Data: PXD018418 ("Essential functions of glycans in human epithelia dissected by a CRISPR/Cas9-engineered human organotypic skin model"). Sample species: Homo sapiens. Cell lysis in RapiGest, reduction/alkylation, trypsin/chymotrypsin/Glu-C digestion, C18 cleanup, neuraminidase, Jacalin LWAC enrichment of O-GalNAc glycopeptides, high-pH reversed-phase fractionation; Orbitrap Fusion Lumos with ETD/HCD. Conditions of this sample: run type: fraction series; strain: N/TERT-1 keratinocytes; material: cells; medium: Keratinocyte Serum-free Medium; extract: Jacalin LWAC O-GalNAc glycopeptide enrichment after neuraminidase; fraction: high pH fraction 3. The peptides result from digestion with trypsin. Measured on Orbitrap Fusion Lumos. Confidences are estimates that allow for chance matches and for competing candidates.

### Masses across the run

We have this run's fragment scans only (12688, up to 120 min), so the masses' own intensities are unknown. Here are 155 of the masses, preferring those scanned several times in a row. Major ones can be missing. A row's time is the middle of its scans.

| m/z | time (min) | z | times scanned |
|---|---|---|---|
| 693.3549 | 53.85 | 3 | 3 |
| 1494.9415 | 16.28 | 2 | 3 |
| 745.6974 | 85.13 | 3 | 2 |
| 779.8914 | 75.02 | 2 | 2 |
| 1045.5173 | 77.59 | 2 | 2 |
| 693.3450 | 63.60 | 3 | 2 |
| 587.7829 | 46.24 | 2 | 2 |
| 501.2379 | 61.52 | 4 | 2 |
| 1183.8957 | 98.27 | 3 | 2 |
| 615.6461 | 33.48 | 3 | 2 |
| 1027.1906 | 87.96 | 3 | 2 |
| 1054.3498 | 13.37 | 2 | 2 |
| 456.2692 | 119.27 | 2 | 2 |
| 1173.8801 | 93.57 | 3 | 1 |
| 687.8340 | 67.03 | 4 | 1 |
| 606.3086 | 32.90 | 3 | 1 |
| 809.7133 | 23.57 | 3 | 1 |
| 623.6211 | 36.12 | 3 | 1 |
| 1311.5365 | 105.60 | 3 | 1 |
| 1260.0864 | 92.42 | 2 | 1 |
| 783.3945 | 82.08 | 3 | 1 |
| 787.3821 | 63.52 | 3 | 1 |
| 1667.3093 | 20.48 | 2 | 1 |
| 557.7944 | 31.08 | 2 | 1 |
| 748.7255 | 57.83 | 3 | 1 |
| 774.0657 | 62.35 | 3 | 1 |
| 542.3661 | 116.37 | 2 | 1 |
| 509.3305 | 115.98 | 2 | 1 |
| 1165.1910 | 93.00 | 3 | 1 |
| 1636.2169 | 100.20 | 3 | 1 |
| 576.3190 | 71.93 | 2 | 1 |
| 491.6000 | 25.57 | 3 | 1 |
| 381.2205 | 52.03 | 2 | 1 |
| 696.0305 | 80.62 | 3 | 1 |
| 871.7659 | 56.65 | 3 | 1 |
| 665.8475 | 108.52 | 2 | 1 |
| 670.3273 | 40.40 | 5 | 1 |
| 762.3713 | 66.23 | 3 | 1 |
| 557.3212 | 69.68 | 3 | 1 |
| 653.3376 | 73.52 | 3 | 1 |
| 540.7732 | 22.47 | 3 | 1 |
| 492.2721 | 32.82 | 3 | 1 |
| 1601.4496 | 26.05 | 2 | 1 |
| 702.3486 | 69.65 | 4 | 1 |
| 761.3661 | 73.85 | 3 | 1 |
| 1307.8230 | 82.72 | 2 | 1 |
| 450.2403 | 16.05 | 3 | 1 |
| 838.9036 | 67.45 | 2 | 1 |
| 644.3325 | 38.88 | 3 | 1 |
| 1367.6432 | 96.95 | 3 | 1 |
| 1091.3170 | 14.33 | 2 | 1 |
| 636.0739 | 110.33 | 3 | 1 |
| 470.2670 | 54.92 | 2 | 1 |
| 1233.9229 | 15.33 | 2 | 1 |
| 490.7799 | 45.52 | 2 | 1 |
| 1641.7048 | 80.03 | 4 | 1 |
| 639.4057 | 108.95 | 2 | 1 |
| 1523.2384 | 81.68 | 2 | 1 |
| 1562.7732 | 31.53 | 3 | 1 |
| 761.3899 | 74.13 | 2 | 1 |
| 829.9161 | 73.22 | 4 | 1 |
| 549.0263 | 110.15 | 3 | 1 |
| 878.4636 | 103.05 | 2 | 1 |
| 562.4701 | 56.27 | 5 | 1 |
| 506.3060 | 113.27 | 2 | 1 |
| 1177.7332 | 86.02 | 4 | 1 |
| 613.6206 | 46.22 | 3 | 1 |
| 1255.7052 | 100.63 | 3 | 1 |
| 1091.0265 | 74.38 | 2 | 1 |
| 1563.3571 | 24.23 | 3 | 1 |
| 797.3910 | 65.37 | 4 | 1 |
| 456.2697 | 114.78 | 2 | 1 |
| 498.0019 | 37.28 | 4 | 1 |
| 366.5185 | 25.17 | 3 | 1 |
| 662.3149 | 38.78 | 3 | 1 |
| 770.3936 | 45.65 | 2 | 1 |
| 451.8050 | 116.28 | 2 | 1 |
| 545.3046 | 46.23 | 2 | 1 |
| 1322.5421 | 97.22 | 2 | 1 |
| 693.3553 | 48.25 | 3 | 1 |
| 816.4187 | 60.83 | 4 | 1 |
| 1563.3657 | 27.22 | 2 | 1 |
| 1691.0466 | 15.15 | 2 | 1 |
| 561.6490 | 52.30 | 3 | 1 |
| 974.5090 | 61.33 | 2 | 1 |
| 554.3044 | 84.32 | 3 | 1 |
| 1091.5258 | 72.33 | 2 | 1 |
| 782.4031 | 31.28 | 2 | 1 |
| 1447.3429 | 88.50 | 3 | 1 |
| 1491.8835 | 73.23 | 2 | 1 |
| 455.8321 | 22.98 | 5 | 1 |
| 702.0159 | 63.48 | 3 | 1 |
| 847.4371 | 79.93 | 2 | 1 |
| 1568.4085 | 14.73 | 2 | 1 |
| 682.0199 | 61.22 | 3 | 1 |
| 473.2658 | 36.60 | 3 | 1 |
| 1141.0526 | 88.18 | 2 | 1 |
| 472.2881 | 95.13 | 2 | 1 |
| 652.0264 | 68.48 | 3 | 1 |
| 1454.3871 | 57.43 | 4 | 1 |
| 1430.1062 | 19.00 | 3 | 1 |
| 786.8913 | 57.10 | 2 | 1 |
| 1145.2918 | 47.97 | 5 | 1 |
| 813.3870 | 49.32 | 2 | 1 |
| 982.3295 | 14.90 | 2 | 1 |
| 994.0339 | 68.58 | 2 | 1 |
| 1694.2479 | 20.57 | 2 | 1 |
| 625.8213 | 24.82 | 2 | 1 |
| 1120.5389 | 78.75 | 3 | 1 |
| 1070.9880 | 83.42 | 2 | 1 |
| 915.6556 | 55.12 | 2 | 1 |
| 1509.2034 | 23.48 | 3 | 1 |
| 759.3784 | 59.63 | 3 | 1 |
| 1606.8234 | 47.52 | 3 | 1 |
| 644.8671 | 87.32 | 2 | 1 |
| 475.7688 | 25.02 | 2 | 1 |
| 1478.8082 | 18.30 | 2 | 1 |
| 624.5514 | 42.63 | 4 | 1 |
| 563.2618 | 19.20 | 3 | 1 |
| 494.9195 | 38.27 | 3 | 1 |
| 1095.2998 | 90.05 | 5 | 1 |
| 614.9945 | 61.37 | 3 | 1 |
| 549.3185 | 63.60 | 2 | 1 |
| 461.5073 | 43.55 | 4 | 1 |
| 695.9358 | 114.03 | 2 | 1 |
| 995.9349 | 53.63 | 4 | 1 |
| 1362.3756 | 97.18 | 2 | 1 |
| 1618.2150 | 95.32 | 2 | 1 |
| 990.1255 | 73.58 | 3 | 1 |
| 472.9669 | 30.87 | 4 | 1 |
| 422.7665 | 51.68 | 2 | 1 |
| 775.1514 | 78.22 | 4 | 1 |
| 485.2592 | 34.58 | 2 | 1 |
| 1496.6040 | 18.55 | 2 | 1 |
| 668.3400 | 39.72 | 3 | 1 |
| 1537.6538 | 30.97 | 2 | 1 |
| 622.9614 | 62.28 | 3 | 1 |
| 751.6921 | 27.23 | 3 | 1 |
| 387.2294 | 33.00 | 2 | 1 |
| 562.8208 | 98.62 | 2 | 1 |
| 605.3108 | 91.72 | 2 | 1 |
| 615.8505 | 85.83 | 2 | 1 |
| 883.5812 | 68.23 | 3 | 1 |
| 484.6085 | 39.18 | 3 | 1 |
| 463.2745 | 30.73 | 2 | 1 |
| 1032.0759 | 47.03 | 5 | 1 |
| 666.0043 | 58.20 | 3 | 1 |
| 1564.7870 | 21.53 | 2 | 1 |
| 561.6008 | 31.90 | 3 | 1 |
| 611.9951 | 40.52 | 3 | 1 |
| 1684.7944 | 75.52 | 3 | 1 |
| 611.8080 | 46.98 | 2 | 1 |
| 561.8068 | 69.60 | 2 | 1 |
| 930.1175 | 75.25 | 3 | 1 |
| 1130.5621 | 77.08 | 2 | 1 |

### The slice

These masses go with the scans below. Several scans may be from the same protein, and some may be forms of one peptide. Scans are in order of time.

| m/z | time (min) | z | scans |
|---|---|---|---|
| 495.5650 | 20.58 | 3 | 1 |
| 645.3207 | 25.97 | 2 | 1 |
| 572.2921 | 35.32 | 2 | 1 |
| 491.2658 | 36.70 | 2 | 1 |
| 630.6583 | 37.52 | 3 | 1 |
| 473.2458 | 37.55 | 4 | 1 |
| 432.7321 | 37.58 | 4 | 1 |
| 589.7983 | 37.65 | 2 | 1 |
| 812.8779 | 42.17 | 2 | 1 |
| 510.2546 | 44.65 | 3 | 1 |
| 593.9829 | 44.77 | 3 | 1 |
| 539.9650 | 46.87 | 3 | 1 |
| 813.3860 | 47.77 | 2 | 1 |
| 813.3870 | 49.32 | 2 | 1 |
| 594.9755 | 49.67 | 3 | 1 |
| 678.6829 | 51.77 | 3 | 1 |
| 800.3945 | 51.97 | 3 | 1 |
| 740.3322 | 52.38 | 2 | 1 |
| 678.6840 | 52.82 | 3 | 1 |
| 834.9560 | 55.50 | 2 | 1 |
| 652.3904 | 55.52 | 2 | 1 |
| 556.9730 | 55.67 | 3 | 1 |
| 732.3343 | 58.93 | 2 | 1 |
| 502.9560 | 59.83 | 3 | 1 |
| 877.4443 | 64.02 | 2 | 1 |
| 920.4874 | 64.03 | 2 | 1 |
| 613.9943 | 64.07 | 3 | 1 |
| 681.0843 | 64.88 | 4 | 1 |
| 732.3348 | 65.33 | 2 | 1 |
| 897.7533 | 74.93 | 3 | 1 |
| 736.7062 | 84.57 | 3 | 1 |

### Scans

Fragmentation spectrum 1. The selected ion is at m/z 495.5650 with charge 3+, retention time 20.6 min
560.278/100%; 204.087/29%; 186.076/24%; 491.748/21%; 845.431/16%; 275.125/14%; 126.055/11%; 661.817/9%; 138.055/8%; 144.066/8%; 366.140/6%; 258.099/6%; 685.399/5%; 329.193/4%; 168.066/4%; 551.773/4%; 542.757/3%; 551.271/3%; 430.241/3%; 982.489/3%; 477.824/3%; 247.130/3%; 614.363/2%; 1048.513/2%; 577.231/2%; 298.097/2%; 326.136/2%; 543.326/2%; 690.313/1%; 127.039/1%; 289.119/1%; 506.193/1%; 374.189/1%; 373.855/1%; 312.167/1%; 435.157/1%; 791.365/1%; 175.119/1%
Top candidate: HHC[Carbamidomethyl]AAIT[Glycan:O-HexNAc1Hex1]PGR
Assignment confidence: 90%
Protein: Golgi apparatus protein 1 (GLG1, Q92896)
Peak identities: oxonium HexNAc fragment 138.06; oxonium HexNAc fragment 144.07; oxonium HexNAc-2H2O 168.07; y1+ 175.12; oxonium HexNAc-H2O 186.08; oxonium HexNAc 204.09; a2+ 247.13; b2+ 275.13; b5++ 289.12; internal-HC[Carbamidomethyl] 298.10; y3-NH3+ 312.17; y3+ 329.19; oxonium HexHexNAc 366.14; Y0+++ 373.86; Y0+++ M+1 374.19; y4+ 430.24; b3+ 435.16; y9++ 491.75; b4+ 506.19; y5+ 543.33; Y0++ 560.28; b5+ 577.23; y6+ 614.36; Y1++ 661.82; y7+ 685.40; b6+ 690.31; b7+ 791.37; y8+ 845.43; y9+ 982.49

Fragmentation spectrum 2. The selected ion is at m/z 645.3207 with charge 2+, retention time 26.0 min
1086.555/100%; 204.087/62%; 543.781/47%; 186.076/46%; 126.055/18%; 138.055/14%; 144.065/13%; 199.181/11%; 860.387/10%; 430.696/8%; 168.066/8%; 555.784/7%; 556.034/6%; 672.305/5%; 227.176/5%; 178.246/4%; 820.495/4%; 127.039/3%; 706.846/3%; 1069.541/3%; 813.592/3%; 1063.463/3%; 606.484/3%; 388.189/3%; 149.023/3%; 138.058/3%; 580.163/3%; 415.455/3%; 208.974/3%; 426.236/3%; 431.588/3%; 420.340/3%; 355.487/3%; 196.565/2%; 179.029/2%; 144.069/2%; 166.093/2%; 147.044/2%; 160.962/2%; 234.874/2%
Top candidate: no confident match

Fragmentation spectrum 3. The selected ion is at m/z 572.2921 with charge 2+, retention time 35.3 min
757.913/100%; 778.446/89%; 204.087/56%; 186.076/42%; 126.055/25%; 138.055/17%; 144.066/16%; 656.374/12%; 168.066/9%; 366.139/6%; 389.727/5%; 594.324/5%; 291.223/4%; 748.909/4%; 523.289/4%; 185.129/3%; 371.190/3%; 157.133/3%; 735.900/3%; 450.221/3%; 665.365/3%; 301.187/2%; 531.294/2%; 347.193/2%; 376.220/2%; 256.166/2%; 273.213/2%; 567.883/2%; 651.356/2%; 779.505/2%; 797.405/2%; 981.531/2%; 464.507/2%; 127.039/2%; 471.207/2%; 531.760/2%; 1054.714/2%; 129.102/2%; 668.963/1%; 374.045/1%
Top candidate: IAAFQT[Glycan:O-HexNAc1Hex1]K
Assignment confidence: 90%
Protein: Protein HEG homolog 1 (HEG1, Q9ULI3)
Peak identities: y1-H2O+ 129.10; oxonium HexNAc fragment 138.06; oxonium HexNAc fragment 144.07; a2+ 157.13; oxonium HexNAc-2H2O 168.07; b2+ 185.13; oxonium HexNAc-H2O 186.08; oxonium HexNAc 204.09; b3+ 256.17; oxonium HexHexNAc 366.14; y3+ 376.22; Y0++ 389.73; y4+ 523.29; b5+ 531.29; y5+ 594.32; y6+ 665.37; Y0+ 778.45; Y1+ 981.53

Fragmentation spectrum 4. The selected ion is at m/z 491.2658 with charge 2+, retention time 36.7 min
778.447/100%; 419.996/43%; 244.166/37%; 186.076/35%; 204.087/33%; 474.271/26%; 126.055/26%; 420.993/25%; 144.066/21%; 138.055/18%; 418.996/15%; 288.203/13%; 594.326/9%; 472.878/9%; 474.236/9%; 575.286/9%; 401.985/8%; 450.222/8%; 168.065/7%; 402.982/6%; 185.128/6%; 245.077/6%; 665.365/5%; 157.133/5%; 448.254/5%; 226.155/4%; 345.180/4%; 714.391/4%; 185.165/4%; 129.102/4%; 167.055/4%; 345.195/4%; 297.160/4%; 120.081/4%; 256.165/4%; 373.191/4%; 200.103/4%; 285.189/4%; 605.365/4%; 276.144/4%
Top candidate: IAAFQT[Glycan:O-HexNAc1]K
Assignment confidence: 90%
Protein: Protein HEG homolog 1 (HEG1, Q9ULI3)
Peak identities: immonium F 120.08; y1-H2O+ 129.10; oxonium HexNAc fragment 138.06; oxonium HexNAc fragment 144.07; a2+ 157.13; oxonium HexNAc-2H2O 168.07; b2+ 185.13; oxonium HexNAc-H2O 186.08; oxonium HexNAc 204.09; b3+ 256.17; y5+ 594.33; y6+ 665.37; Y0+ 778.45

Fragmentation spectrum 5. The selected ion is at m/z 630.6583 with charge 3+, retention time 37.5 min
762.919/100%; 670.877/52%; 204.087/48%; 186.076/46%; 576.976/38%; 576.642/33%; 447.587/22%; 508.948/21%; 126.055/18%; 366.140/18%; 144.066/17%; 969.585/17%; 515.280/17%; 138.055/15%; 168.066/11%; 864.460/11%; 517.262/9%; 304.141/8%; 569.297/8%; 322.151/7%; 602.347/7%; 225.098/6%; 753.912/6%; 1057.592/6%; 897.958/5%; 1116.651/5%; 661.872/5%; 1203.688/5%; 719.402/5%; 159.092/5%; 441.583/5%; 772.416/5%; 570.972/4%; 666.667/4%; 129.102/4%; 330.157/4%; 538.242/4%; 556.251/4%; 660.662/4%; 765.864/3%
Top candidate: none found

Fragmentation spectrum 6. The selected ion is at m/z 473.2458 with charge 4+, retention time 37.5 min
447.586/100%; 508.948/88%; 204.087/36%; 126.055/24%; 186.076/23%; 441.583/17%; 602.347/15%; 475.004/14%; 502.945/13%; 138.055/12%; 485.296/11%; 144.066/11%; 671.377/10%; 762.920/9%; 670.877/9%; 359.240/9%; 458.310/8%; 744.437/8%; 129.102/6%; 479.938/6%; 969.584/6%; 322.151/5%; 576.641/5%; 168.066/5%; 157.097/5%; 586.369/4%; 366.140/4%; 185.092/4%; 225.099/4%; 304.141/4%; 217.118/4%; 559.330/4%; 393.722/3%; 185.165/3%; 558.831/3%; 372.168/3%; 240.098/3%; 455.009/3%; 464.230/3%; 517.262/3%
Top candidate: SPHSFPKGTQVIAR with O-linked sugar of composition HexNAc1Hex1 (+365.132 Da); the site is not settled
Assignment confidence: 90%
Protein: Polypeptide N-acetylgalactosaminyltransferase 3 (GALNT3, Q14435)
Peak identities: oxonium HexNAc fragment 138.06; oxonium HexNAc fragment 144.07; a2+ 157.10; oxonium HexNAc-2H2O 168.07; b2+ 185.09; oxonium HexNAc-H2O 186.08; oxonium HexNAc 204.09; internal-HS 225.10; b3-H2O+ 304.14; b3+ 322.15; y3+ 359.24; oxonium HexHexNAc 366.14; internal-HSF 372.17; y12+++ 447.59; y4+ 458.31; y13+++ 479.94; y9++ 485.30; Y0+++ 508.95; y10++ 558.83; y10++ M+1 559.33; Y1+++ 576.64; y5+ 586.37; y11++ 602.35; y12++ 670.88; y12++ M+1 671.38; y7+ 744.44; Y0++ 762.92; y9+ 969.58

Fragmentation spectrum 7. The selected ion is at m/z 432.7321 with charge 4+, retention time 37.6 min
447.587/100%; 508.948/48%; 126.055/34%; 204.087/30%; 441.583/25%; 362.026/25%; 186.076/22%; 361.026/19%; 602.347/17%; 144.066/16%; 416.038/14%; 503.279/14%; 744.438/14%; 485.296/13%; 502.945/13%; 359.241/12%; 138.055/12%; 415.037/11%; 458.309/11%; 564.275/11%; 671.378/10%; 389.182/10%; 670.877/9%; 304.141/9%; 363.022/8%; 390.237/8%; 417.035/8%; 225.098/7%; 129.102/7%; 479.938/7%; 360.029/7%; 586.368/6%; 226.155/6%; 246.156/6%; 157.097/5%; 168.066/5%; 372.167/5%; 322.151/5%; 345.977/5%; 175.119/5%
Top candidate: SPHSFPKGTQVIAR with O-linked sugar of composition HexNAc1 (+203.079 Da); the site is not settled
Assignment confidence: 90%
Protein: Polypeptide N-acetylgalactosaminyltransferase 3 (GALNT3, Q14435)
Peak identities: oxonium HexNAc fragment 138.06; oxonium HexNAc fragment 144.07; a2+ 157.10; oxonium HexNAc-2H2O 168.07; y1+ 175.12; oxonium HexNAc-H2O 186.08; oxonium HexNAc 204.09; internal-HS 225.10; internal-PK 226.16; y2+ 246.16; b3-H2O+ 304.14; b3+ 322.15; y3+ 359.24; internal-HSF 372.17; y12+++ 447.59; y4+ 458.31; y13+++ 479.94; y9++ 485.30; Y0+++ 508.95; y5+ 586.37; y11++ 602.35; y12++ 670.88; y12++ M+1 671.38; y7+ 744.44

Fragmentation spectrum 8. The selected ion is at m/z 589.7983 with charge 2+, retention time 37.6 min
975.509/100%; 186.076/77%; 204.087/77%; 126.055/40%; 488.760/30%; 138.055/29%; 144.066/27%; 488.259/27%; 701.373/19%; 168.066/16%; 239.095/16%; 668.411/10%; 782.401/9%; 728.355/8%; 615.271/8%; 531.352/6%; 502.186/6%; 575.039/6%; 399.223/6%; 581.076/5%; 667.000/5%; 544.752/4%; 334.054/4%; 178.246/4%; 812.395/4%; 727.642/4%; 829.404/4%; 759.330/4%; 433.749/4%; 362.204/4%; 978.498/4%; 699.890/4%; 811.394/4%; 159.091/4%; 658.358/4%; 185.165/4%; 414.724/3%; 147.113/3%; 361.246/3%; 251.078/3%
Top candidate: FC[Carbamidomethyl]HGILT[Glycan:O-HexNAc1]K
Assignment confidence: 90%
Protein: Golgi apparatus protein 1 (GLG1, Q92896)
Peak identities: oxonium HexNAc fragment 138.06; oxonium HexNAc fragment 144.07; y1+ 147.11; oxonium HexNAc-2H2O 168.07; oxonium HexNAc-H2O 186.08; oxonium HexNAc 204.09; y3+ 361.25; y7++ 414.72; Y0++ 488.26; Y0++ M+1 488.76; b4+ 502.19; y5+ 531.35; b5+ 615.27; y6+ 668.41; b6+ 728.36; b7-H2O+ 811.39; b7+ 829.40; Y0+ 975.51

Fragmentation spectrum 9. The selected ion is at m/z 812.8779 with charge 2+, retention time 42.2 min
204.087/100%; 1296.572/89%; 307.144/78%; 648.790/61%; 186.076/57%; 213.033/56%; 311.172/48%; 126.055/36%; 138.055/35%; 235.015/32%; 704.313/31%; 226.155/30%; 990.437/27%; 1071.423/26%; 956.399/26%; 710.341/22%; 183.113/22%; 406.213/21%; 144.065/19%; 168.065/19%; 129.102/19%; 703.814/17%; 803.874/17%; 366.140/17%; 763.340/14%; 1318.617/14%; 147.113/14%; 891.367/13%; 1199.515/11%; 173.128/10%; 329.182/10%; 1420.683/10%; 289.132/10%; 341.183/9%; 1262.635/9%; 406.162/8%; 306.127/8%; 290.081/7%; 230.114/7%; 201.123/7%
Top candidate: VTQPKDGGFC[Carbamidomethyl]EVC[Carbamidomethyl]K
Assignment confidence: 99%
Protein: Prosaposin (PSAP, P07602)
Peak identities: y1-H2O+ 129.10; y1+ 147.11; a2+ 173.13; b2-H2O+ 183.11; b2+ 201.12; internal-PK 226.16; internal-TQ 230.11; y2-H2O+ 289.13; internal-C[Carbamidomethyl]E 290.08; y2+ 307.14; b3-H2O+ 311.17; b3+ 329.18; internal-PKD 341.18; y3+ 406.21; y11++ 648.79; y12-H2O++ 703.81; y13++ 763.34; precursor-H2O++ 803.87; y8+ 956.40; y9+ 1071.42; y10+ 1199.52; y11+ 1296.57; b12+ 1318.62

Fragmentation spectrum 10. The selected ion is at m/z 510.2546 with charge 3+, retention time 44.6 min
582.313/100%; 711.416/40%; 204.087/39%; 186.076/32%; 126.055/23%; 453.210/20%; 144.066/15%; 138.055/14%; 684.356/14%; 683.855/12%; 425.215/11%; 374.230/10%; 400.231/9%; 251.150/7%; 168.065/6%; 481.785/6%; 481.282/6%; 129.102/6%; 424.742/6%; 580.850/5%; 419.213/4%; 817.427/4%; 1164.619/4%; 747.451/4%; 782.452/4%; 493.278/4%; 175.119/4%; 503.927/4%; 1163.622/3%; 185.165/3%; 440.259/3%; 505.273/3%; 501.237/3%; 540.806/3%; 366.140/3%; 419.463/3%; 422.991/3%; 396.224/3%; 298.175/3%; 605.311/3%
Top candidate: SDLHPTLPAGR plus O-linked sugar of composition HexNAc1Hex1 (+365.132 Da), site not determined
Assignment confidence: 90%
Protein: Cell cycle control protein 50A (TMEM30A, Q9NV96)
Peak identities: oxonium HexNAc fragment 138.06; oxonium HexNAc fragment 144.07; oxonium HexNAc-2H2O 168.07; y1+ 175.12; oxonium HexNAc-H2O 186.08; oxonium HexNAc 204.09; internal-LH 251.15; oxonium HexHexNAc 366.14; y4+ 400.23; y8++ 424.74; a4+ 425.22; b4+ 453.21; y9++ 481.28; y9++ M+1 481.79; Y0++ 582.31; Y1++ 683.86; Y1++ M+1 684.36; y7+ 711.42; Y0+ 1163.62; Y0+ M+1 1164.62

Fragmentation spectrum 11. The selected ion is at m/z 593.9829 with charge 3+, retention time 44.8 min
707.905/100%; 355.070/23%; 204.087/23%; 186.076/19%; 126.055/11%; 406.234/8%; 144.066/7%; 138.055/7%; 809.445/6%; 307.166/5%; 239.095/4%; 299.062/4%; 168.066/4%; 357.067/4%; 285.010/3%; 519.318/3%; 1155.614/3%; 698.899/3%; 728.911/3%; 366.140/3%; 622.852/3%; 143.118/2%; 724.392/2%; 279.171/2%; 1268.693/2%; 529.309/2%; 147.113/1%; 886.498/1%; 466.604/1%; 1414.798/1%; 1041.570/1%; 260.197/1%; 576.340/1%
Top candidate: no reliable match

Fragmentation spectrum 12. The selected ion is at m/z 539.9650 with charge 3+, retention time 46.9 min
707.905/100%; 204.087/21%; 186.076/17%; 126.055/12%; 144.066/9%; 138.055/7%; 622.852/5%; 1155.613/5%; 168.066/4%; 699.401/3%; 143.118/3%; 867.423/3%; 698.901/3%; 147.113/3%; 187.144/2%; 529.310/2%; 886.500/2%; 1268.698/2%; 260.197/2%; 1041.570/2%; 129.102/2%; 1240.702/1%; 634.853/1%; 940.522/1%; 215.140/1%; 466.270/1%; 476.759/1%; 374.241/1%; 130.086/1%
Top candidate: GLTTRPGSGLTNIK with O-linked sugar of composition HexNAc1 (+203.079 Da) (unlocalised)
Assignment confidence: 90%
Protein: Amyloid-beta precursor protein (APP, P05067)
Peak identities: y1-H2O+ 129.10; y1-NH3+ 130.09; oxonium HexNAc fragment 138.06; a2+ 143.12; oxonium HexNAc fragment 144.07; y1+ 147.11; oxonium HexNAc-2H2O 168.07; oxonium HexNAc-H2O 186.08; internal-LT-CO 187.14; oxonium HexNAc 204.09; internal-LT 215.14; y2+ 260.20; y3+ 374.24; b5+ 529.31; y12++ 622.85; b13++ 634.85; Y0++ 707.91; y9+ 886.50; b10+ 940.52; b11+ 1041.57; b12+ 1155.61; a13+ 1240.70; b13+ 1268.70

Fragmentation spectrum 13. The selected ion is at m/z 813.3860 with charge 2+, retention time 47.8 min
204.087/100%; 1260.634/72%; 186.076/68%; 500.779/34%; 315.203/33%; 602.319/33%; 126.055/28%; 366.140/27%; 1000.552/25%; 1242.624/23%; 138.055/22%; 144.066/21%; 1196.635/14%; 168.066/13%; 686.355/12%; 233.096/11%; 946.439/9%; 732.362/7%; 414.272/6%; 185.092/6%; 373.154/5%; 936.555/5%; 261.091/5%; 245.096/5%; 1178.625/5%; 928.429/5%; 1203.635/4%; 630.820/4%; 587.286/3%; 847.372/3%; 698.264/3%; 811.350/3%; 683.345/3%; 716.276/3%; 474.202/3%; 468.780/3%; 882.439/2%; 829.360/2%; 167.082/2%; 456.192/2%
Top candidate: unassigned

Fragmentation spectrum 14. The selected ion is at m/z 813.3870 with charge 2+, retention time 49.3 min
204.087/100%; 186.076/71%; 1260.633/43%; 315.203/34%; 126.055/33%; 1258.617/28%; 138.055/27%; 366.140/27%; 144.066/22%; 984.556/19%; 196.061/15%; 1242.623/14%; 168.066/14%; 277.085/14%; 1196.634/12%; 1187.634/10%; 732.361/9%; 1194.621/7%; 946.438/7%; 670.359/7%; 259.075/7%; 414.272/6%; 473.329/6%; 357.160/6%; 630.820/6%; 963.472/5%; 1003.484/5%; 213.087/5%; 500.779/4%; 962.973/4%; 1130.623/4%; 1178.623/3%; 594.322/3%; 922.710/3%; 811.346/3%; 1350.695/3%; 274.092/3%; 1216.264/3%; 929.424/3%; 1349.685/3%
Top candidate: unknown

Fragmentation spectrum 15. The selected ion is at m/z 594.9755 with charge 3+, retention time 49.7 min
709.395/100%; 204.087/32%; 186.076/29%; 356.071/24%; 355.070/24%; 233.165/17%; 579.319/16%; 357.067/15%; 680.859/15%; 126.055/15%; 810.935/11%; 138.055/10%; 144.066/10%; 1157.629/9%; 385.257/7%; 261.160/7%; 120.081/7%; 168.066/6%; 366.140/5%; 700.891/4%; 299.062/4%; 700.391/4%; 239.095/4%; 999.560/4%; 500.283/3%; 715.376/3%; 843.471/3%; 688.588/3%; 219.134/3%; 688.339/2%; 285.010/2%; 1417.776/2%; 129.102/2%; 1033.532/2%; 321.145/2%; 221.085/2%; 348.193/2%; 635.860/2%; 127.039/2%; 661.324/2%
Top candidate: FLSAGVKQSDLPR + O-linked sugar of composition HexNAc1Hex1 (+365.132 Da) (site open)
Assignment confidence: 90%
Protein: Carbohydrate sulfotransferase 12 (CHST12, Q9NRB3)
Peak identities: immonium F 120.08; oxonium HexNAc fragment 138.06; oxonium HexNAc fragment 144.07; oxonium HexNAc-2H2O 168.07; oxonium HexNAc-H2O 186.08; oxonium HexNAc 204.09; a2+ 233.17; b2+ 261.16; b3+ 348.19; oxonium HexHexNAc 366.14; y3+ 385.26; y4+ 500.28; y11++ 579.32; y12++ 635.86; Y0++ 709.40; y6+ 715.38; Y1++ 810.94; y7+ 843.47; y9+ 999.56; b10+ 1033.53; y11+ 1157.63; Y0+ 1417.78

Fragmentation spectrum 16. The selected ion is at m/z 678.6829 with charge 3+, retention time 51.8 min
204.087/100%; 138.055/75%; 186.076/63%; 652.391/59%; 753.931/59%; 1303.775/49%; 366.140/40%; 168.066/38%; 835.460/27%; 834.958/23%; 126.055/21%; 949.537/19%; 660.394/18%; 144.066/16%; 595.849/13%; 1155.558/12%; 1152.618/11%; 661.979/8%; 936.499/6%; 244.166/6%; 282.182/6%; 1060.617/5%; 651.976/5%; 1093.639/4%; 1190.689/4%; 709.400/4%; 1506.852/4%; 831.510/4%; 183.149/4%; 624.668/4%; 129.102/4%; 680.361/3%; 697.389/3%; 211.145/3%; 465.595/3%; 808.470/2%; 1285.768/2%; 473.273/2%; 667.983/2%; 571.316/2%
Top candidate: LPALTVHVTQPK plus O-linked sugar of composition HexNAc2Hex2 (+730.264 Da), site not determined
Assignment confidence: 90%
Protein: Prosaposin (PSAP, P07602)
Peak identities: y1-H2O+ 129.10; oxonium HexNAc fragment 138.06; oxonium HexNAc fragment 144.07; oxonium HexNAc-2H2O 168.07; a2+ 183.15; oxonium HexNAc-H2O 186.08; oxonium HexNAc 204.09; b2+ 211.15; y2+ 244.17; b3+ 282.18; oxonium HexHexNAc 366.14; y4+ 473.27; y11++ 595.85; Y0++ 652.39; y6+ 709.40; Y1++ 753.93; y7+ 808.47; b8+ 831.51; b10+ 1060.62; y10+ 1093.64; y11+ 1190.69; Y0+ 1303.78; Y1+ 1506.85

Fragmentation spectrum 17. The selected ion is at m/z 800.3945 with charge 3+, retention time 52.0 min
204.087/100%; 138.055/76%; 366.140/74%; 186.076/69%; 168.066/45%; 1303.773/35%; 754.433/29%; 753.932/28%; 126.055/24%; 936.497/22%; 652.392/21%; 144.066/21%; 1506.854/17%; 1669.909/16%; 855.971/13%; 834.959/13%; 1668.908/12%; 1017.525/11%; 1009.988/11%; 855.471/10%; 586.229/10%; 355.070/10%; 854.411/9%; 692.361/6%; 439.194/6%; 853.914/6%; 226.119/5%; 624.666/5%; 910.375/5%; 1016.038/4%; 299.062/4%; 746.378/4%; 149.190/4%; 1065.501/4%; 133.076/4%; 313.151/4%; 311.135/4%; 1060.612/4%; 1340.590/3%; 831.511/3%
Top candidate: none found

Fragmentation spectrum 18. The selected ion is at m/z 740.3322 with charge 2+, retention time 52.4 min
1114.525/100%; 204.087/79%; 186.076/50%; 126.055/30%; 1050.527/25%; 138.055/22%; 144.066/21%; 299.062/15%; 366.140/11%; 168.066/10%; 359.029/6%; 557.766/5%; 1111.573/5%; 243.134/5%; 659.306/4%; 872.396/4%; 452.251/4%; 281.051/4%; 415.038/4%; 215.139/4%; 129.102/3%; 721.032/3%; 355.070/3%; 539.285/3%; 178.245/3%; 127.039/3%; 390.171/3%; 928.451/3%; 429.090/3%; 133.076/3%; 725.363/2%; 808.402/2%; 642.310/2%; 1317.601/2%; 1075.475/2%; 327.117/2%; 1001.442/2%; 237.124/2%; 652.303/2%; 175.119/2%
Top candidate: IEM[Oxidation]WS[Glycan:O-HexNAc1Hex1]YAAK
Assignment confidence: 90%
Protein: Golgi apparatus protein 1 (GLG1, Q92896)
Peak identities: y1-H2O+ 129.10; oxonium HexNAc fragment 138.06; oxonium HexNAc fragment 144.07; oxonium HexNAc-2H2O 168.07; oxonium HexNAc-H2O 186.08; oxonium HexNAc 204.09; a2+ 215.14; b2+ 243.13; oxonium HexHexNAc 366.14; b3+ 390.17; y4+ 452.25; y5+ 539.29; Y0++ 557.77; Y1++ 659.31; y6+ 725.36; y7-CH4SO+ 808.40; y7+ 872.40; y8+ 1001.44; Y0+ 1114.53; Y1+ 1317.60

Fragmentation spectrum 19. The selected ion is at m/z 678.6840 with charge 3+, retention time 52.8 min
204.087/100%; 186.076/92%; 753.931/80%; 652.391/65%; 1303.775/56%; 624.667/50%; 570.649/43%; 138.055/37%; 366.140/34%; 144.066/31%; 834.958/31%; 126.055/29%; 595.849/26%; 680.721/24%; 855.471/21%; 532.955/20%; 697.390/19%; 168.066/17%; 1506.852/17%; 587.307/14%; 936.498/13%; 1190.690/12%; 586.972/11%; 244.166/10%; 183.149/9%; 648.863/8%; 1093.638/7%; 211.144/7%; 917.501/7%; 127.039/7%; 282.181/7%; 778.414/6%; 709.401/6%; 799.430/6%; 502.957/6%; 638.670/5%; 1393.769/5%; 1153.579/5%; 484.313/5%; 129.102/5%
Top candidate: LPALTVHVTQPK, carrying O-linked sugar of composition HexNAc2Hex2 (+730.264 Da) at an undetermined site
Assignment confidence: 90%
Protein: Prosaposin (PSAP, P07602)
Peak identities: y1-H2O+ 129.10; oxonium HexNAc fragment 138.06; oxonium HexNAc fragment 144.07; oxonium HexNAc-2H2O 168.07; a2+ 183.15; oxonium HexNAc-H2O 186.08; oxonium HexNAc 204.09; b2+ 211.14; y2+ 244.17; b3+ 282.18; oxonium HexHexNAc 366.14; Y1+++ 502.96; y11++ 595.85; Y0++ 652.39; y6+ 709.40; Y1++ 753.93; y10+ 1093.64; y11+ 1190.69; Y0+ 1303.78; Y1+ 1506.85

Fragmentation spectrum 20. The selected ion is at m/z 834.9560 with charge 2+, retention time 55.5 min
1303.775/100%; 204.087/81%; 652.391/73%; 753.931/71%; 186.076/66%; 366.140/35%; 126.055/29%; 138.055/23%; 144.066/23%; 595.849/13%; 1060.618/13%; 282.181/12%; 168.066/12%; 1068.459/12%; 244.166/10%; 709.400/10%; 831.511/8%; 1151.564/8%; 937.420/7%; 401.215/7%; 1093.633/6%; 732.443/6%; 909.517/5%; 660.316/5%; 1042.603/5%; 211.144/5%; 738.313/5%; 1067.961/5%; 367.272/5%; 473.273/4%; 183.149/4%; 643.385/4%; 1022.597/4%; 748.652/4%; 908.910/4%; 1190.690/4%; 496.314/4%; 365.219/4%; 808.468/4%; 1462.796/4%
Top candidate: LPALTVHVTQPK with O-linked sugar of composition HexNAc1Hex1 (+365.132 Da); the site is not settled
Assignment confidence: 90%
Protein: Prosaposin (PSAP, P07602)
Peak identities: oxonium HexNAc fragment 138.06; oxonium HexNAc fragment 144.07; oxonium HexNAc-2H2O 168.07; a2+ 183.15; oxonium HexNAc-H2O 186.08; oxonium HexNAc 204.09; b2+ 211.14; y2+ 244.17; b3+ 282.18; oxonium HexHexNAc 366.14; y4+ 473.27; b5+ 496.31; y11++ 595.85; Y0++ 652.39; y6+ 709.40; b7+ 732.44; Y1++ 753.93; y7+ 808.47; b8+ 831.51; y8+ 909.52; y9+ 1022.60; b10-H2O+ 1042.60; b10+ 1060.62; y10+ 1093.63; y11+ 1190.69; Y0+ 1303.78

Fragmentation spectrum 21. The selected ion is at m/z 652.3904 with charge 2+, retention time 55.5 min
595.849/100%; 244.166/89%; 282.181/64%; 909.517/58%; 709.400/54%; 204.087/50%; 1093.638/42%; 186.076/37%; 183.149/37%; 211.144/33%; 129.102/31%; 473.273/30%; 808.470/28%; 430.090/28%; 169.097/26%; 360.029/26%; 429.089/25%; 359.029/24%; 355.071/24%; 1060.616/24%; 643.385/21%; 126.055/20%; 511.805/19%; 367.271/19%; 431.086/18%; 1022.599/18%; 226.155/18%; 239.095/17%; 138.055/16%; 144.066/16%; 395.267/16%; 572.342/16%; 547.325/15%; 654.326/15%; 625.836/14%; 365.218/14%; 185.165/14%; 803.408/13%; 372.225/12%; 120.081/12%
Top candidate: LPALTVHVTQPK
Assignment confidence: 99%
Protein: Prosaposin (PSAP, P07602)
Peak identities: y1-H2O+ 129.10; internal-PA 169.10; a2+ 183.15; b2+ 211.14; y2-H2O+ 226.16; y2+ 244.17; b3+ 282.18; a4+ 367.27; y3+ 372.23; b4+ 395.27; y4+ 473.27; y9++ 511.81; y10++ 547.33; y5+ 572.34; y11++ 595.85; precursor-H2O++ 643.39; y6+ 709.40; y7+ 808.47; y8+ 909.52; y9+ 1022.60; b10+ 1060.62; y10+ 1093.64

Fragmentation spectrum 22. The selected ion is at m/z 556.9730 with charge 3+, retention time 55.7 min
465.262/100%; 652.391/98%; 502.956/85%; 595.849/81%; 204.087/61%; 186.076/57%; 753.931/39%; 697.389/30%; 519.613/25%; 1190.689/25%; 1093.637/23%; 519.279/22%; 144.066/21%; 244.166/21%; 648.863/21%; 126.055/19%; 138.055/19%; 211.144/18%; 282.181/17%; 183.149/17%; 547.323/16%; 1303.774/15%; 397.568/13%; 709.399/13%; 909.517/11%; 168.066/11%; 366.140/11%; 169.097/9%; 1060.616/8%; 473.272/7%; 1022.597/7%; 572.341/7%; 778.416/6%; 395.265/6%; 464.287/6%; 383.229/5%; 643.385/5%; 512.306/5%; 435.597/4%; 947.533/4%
Top candidate: LPALTVHVTQPK + O-linked sugar of composition HexNAc1Hex1 (+365.132 Da) (site open)
Assignment confidence: 90%
Protein: Prosaposin (PSAP, P07602)
Peak identities: oxonium HexNAc fragment 138.06; oxonium HexNAc fragment 144.07; oxonium HexNAc-2H2O 168.07; internal-PA 169.10; a2+ 183.15; oxonium HexNAc-H2O 186.08; oxonium HexNAc 204.09; b2+ 211.14; y2+ 244.17; b3+ 282.18; oxonium HexHexNAc 366.14; internal-PALT 383.23; b4+ 395.27; y11+++ 397.57; y4+ 473.27; Y1+++ 502.96; y10++ 547.32; y5+ 572.34; y11++ 595.85; Y0++ 652.39; y6+ 709.40; Y1++ 753.93; y8+ 909.52; y9+ 1022.60; b10+ 1060.62; y10+ 1093.64; y11+ 1190.69; Y0+ 1303.77

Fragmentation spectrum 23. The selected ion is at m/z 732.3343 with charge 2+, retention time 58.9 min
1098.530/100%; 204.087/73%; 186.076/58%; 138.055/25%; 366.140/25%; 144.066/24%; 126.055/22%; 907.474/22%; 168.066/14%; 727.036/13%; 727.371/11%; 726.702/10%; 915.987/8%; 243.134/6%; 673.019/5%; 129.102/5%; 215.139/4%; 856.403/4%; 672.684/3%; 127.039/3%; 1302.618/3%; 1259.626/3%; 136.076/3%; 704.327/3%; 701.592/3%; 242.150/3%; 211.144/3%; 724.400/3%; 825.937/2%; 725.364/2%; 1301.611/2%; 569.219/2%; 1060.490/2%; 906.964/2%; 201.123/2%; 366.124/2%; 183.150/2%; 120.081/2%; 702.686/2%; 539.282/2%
Top candidate: no confident match

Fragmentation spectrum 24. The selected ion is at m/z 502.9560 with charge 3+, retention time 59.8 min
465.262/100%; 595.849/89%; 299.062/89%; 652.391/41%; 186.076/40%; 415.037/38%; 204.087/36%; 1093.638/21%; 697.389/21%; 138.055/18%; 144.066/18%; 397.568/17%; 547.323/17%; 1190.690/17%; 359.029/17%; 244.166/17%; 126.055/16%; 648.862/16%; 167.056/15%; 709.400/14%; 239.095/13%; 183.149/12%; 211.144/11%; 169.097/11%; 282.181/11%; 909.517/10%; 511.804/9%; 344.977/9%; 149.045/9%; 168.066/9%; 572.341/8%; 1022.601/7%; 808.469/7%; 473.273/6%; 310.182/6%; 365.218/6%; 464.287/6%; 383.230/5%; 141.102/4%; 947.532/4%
Top candidate: LPALTVHVTQPK + O-linked sugar of composition HexNAc1 (+203.079 Da) (site open)
Assignment confidence: 90%
Protein: Prosaposin (PSAP, P07602)
Peak identities: oxonium HexNAc fragment 138.06; internal-PA-CO 141.10; oxonium HexNAc fragment 144.07; oxonium HexNAc-2H2O 168.07; internal-PA 169.10; a2+ 183.15; oxonium HexNAc-H2O 186.08; oxonium HexNAc 204.09; b2+ 211.14; y2+ 244.17; b3+ 282.18; y10+++ 365.22; internal-PALT 383.23; y11+++ 397.57; y4+ 473.27; y9++ 511.80; y10++ 547.32; y5+ 572.34; y11++ 595.85; Y0++ 652.39; y6+ 709.40; y7+ 808.47; y8+ 909.52; y9+ 1022.60; y10+ 1093.64; y11+ 1190.69

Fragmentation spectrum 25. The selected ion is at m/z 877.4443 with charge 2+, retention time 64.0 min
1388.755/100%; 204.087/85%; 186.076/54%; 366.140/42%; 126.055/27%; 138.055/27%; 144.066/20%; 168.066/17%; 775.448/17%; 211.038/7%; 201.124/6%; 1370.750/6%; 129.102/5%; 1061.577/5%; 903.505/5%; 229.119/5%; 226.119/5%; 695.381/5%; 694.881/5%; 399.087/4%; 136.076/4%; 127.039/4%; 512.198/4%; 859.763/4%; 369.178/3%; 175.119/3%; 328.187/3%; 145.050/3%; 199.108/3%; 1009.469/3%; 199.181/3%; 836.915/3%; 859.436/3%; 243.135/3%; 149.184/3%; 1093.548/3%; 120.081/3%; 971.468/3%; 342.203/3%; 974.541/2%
Top candidate: EVVSAQPATFLAR and O-linked sugar of composition HexNAc1Hex1 (+365.132 Da), position not fixed by the fragments
Assignment confidence: 90%
Protein: Progranulin (GRN, P28799)
Peak identities: immonium F 120.08; oxonium HexNAc fragment 138.06; oxonium HexNAc fragment 144.07; oxonium HexNAc-2H2O 168.07; y1+ 175.12; oxonium HexNAc-H2O 186.08; a2+ 201.12; oxonium HexNAc 204.09; internal-QP 226.12; b2+ 229.12; b3+ 328.19; oxonium HexHexNAc 366.14; Y0++ 694.88; Y0++ M+1 695.38; y7+ 775.45; y8+ 903.51; y9+ 974.54; y10+ 1061.58; Y0+ 1388.76

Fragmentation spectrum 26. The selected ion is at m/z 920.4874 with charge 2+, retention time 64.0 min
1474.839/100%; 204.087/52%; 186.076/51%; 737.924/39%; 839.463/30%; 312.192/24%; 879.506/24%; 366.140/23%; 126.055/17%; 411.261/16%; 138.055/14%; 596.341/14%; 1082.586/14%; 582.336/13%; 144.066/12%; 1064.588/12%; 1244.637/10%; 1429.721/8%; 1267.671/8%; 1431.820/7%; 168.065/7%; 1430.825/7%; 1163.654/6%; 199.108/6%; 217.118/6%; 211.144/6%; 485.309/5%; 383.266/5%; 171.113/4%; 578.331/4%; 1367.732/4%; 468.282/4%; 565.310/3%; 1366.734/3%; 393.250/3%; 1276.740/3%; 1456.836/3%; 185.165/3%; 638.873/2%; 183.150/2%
Top candidate: TPIVGQPSIPGGPVR and O-linked sugar of composition HexNAc1Hex1 (+365.132 Da), position not fixed by the fragments
Assignment confidence: 90%
Protein: Alpha-2-HS-glycoprotein (AHSG, P12763, Bos taurus), a common contaminant
Peak identities: oxonium HexNAc fragment 138.06; oxonium HexNAc fragment 144.07; oxonium HexNAc-2H2O 168.07; a2+ 171.11; internal-PI-CO 183.15; oxonium HexNAc-H2O 186.08; b2+ 199.11; oxonium HexNAc 204.09; internal-PI 211.14; b3+ 312.19; oxonium HexHexNAc 366.14; a4+ 383.27; b4-H2O+ 393.25; b4+ 411.26; b5+ 468.28; y6-NH3+ 565.31; b6-H2O+ 578.33; y6+ 582.34; b6+ 596.34; y13++ 638.87; Y0++ 737.92; Y1++ 839.46; y9+ 879.51; y11+ 1064.59; y12+ 1163.65; y13+ 1276.74; Y0+ 1474.84

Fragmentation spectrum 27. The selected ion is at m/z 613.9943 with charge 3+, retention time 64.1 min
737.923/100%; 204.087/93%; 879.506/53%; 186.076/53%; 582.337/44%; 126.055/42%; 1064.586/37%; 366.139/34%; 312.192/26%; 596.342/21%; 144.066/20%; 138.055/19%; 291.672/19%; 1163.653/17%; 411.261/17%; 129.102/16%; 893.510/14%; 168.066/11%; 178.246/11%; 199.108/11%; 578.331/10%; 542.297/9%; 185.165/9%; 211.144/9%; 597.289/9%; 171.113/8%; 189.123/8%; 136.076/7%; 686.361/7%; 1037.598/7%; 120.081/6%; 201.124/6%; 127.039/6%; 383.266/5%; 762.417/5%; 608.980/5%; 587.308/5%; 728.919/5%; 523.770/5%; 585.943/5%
Top candidate: no confident match

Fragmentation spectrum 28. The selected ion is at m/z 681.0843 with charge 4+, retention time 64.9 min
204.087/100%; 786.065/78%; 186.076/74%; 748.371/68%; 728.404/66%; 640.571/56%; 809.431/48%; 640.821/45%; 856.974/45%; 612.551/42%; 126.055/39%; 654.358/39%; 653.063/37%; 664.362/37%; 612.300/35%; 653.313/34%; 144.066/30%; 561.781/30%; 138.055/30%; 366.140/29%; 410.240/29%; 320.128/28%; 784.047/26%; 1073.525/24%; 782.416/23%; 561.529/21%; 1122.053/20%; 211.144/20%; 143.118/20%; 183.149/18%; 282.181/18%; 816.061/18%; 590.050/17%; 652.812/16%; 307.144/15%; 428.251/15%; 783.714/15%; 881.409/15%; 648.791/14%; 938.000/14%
Top candidate: unknown

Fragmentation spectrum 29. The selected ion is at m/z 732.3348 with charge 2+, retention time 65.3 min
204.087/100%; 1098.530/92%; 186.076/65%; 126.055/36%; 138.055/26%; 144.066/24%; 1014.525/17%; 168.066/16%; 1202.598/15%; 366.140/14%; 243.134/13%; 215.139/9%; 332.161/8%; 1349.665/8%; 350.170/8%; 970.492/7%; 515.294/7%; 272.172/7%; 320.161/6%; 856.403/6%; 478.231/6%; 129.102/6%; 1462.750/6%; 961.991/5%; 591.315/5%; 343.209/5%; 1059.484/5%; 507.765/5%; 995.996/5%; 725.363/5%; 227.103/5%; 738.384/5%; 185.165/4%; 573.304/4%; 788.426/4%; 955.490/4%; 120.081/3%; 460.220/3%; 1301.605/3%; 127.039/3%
Top candidate: no reliable match

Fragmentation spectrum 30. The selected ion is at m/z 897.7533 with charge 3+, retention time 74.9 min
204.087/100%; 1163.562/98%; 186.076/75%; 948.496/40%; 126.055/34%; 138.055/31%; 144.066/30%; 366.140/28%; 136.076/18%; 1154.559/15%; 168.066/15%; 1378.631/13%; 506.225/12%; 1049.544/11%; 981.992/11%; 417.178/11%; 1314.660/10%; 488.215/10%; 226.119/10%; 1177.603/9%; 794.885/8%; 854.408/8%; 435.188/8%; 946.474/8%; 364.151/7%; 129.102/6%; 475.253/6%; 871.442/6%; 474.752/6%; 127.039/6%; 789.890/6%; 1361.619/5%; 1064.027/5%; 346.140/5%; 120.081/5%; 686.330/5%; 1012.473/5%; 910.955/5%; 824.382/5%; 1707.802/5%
Top candidate: EAYAAIETYHQTPPPTFSFR plus O-linked sugar of composition HexNAc1Hex1 (+365.132 Da), site not determined
Assignment confidence: 90%
Protein: Isoform 2 of Palmitoyltransferase ZDHHC16 (ZDHHC16, Q969W1-2)
Peak identities: immonium F 120.08; immonium Y 136.08; oxonium HexNAc fragment 138.06; oxonium HexNAc fragment 144.07; oxonium HexNAc-2H2O 168.07; oxonium HexNAc-H2O 186.08; oxonium HexNAc 204.09; b3-H2O+ 346.14; b3+ 364.15; oxonium HexHexNAc 366.14; b4-H2O+ 417.18; b4+ 435.19; y8++ 474.75; y8++ M+1 475.25; b5-H2O+ 488.22; b5+ 506.23; y13++ 789.89; y14++ 854.41; y15++ 910.96; y16++ 946.47; y8+ 948.50; y17++ 981.99; b9+ 1012.47; y9+ 1049.54; Y0++ 1163.56; y10+ 1177.60; y11+ 1314.66; b12+ 1378.63; y14+ 1707.80

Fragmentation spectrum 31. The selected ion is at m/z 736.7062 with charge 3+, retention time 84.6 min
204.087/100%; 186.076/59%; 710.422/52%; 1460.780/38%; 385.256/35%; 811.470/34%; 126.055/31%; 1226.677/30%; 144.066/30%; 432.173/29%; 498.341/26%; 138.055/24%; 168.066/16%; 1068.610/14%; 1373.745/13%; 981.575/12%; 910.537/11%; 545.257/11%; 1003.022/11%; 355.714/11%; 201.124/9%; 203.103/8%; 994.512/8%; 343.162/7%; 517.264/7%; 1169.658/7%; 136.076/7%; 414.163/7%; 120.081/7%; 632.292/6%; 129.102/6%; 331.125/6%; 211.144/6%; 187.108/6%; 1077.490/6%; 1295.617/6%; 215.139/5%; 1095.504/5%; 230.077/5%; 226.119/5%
Top candidate: TTNDISFGTSAVTPDIPLR plus O-linked sugar of composition HexNAc1 (+203.079 Da), site not determined
Assignment confidence: 90%
Protein: Volume-regulated anion channel subunit LRRC8D (LRRC8D, Q7L1W4)
Peak identities: immonium F 120.08; oxonium HexNAc fragment 138.06; oxonium HexNAc fragment 144.07; oxonium HexNAc-2H2O 168.07; oxonium HexNAc-H2O 186.08; internal-IS 201.12; b2+ 203.10; oxonium HexNAc 204.09; internal-IP 211.14; internal-ND 230.08; internal-TND 331.13; internal-NDI 343.16; y6++ 355.71; y3+ 385.26; b4-H2O+ 414.16; b4+ 432.17; y4+ 498.34; a5+ 517.26; b5+ 545.26; b6+ 632.29; y6+ 710.42; y7+ 811.47; y8+ 910.54; y9+ 981.58; Y0++ 1003.02; y10+ 1068.61; b11-H2O+ 1077.49; b11+ 1095.50; y11+ 1169.66; y12+ 1226.68; b13+ 1295.62; y13+ 1373.75; y14+ 1460.78

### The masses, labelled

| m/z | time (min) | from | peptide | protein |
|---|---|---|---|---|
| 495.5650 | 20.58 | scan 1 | HHC[Carbamidomethyl]AAIT[Glycan:O-HexNAc1Hex1]PGR | GLG1 |
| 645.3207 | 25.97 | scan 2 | unassigned | - |
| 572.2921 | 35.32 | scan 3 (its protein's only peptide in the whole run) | IAAFQT[Glycan:O-HexNAc1Hex1]K | HEG1 (rests on one peptide) |
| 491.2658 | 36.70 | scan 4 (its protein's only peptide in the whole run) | IAAFQT[Glycan:O-HexNAc1]K | HEG1 (rests on one peptide) |
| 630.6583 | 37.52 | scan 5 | unassigned | - |
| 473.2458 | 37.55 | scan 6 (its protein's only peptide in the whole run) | SPHSFPKGTQVIAR with O-linked sugar of composition HexNAc1Hex1 (+365.132 Da); the site is not settled | GALNT3 (rests on one peptide) |
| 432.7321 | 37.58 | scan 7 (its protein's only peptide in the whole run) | SPHSFPKGTQVIAR + O-linked sugar of composition HexNAc1 (+203.079 Da) (site open) | GALNT3 (rests on one peptide) |
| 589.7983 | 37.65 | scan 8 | FC[Carbamidomethyl]HGILT[Glycan:O-HexNAc1]K | GLG1 |
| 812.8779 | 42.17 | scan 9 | VTQPKDGGFC[Carbamidomethyl]EVC[Carbamidomethyl]K | PSAP |
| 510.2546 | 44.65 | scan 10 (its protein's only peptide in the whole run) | SDLHPTLPAGR with O-linked sugar of composition HexNAc1Hex1 (+365.132 Da) (unlocalised) | TMEM30A (rests on one peptide) |
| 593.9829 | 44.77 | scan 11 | unassigned | - |
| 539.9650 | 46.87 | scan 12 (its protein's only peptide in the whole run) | GLTTRPGSGLTNIK with O-linked sugar of composition HexNAc1 (+203.079 Da); the site is not settled | APP (rests on one peptide) |
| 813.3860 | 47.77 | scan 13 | unassigned | - |
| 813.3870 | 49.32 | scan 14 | unassigned | - |
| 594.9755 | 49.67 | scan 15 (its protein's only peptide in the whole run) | FLSAGVKQSDLPR with O-linked sugar of composition HexNAc1Hex1 (+365.132 Da); the site is not settled | CHST12 (rests on one peptide) |
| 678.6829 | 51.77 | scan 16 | LPALTVHVTQPK + O-linked sugar of composition HexNAc2Hex2 (+730.264 Da) (site open) | PSAP |
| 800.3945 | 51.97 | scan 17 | unassigned | - |
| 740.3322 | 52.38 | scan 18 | IEM[Oxidation]WS[Glycan:O-HexNAc1Hex1]YAAK | GLG1 |
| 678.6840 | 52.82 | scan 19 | LPALTVHVTQPK with O-linked sugar of composition HexNAc2Hex2 (+730.264 Da); the site is not settled | PSAP |
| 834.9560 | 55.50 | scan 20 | LPALTVHVTQPK + O-linked sugar of composition HexNAc1Hex1 (+365.132 Da) (site open) | PSAP |
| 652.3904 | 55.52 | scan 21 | LPALTVHVTQPK | PSAP |
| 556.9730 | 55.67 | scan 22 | LPALTVHVTQPK + O-linked sugar of composition HexNAc1Hex1 (+365.132 Da) (site open) | PSAP |
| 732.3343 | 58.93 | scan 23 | unassigned | - |
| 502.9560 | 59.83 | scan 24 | LPALTVHVTQPK with O-linked sugar of composition HexNAc1 (+203.079 Da) (unlocalised) | PSAP |
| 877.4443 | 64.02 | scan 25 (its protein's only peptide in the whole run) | EVVSAQPATFLAR, carrying O-linked sugar of composition HexNAc1Hex1 (+365.132 Da) at an undetermined site | GRN (rests on one peptide) |
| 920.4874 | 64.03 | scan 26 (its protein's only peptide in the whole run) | TPIVGQPSIPGGPVR plus O-linked sugar of composition HexNAc1Hex1 (+365.132 Da), site not determined | AHSG of Bos taurus, a contaminant (rests on one peptide) |
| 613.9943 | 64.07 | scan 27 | unassigned | - |
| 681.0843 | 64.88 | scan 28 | unassigned | - |
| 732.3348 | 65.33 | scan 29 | unassigned | - |
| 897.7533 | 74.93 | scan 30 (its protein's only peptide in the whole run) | EAYAAIETYHQTPPPTFSFR plus O-linked sugar of composition HexNAc1Hex1 (+365.132 Da), site not determined | ZDHHC16 (rests on one peptide) |
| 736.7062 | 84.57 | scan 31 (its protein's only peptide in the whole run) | TTNDISFGTSAVTPDIPLR with O-linked sugar of composition HexNAc1 (+203.079 Da); the site is not settled | LRRC8D (rests on one peptide) |

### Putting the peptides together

- Scans 1, 8 and 18: 3 peptides of Golgi apparatus protein 1 (GLG1, Q92896). These scans cover residues 949-956, 1077-1086 and 1116-1124 of its 1179 residues.
- Scans 9, 16, 19, 20, 21, 22 and 24: 2 peptides of Prosaposin (PSAP, P07602). These scans cover residues 393-413 of its 524 residues.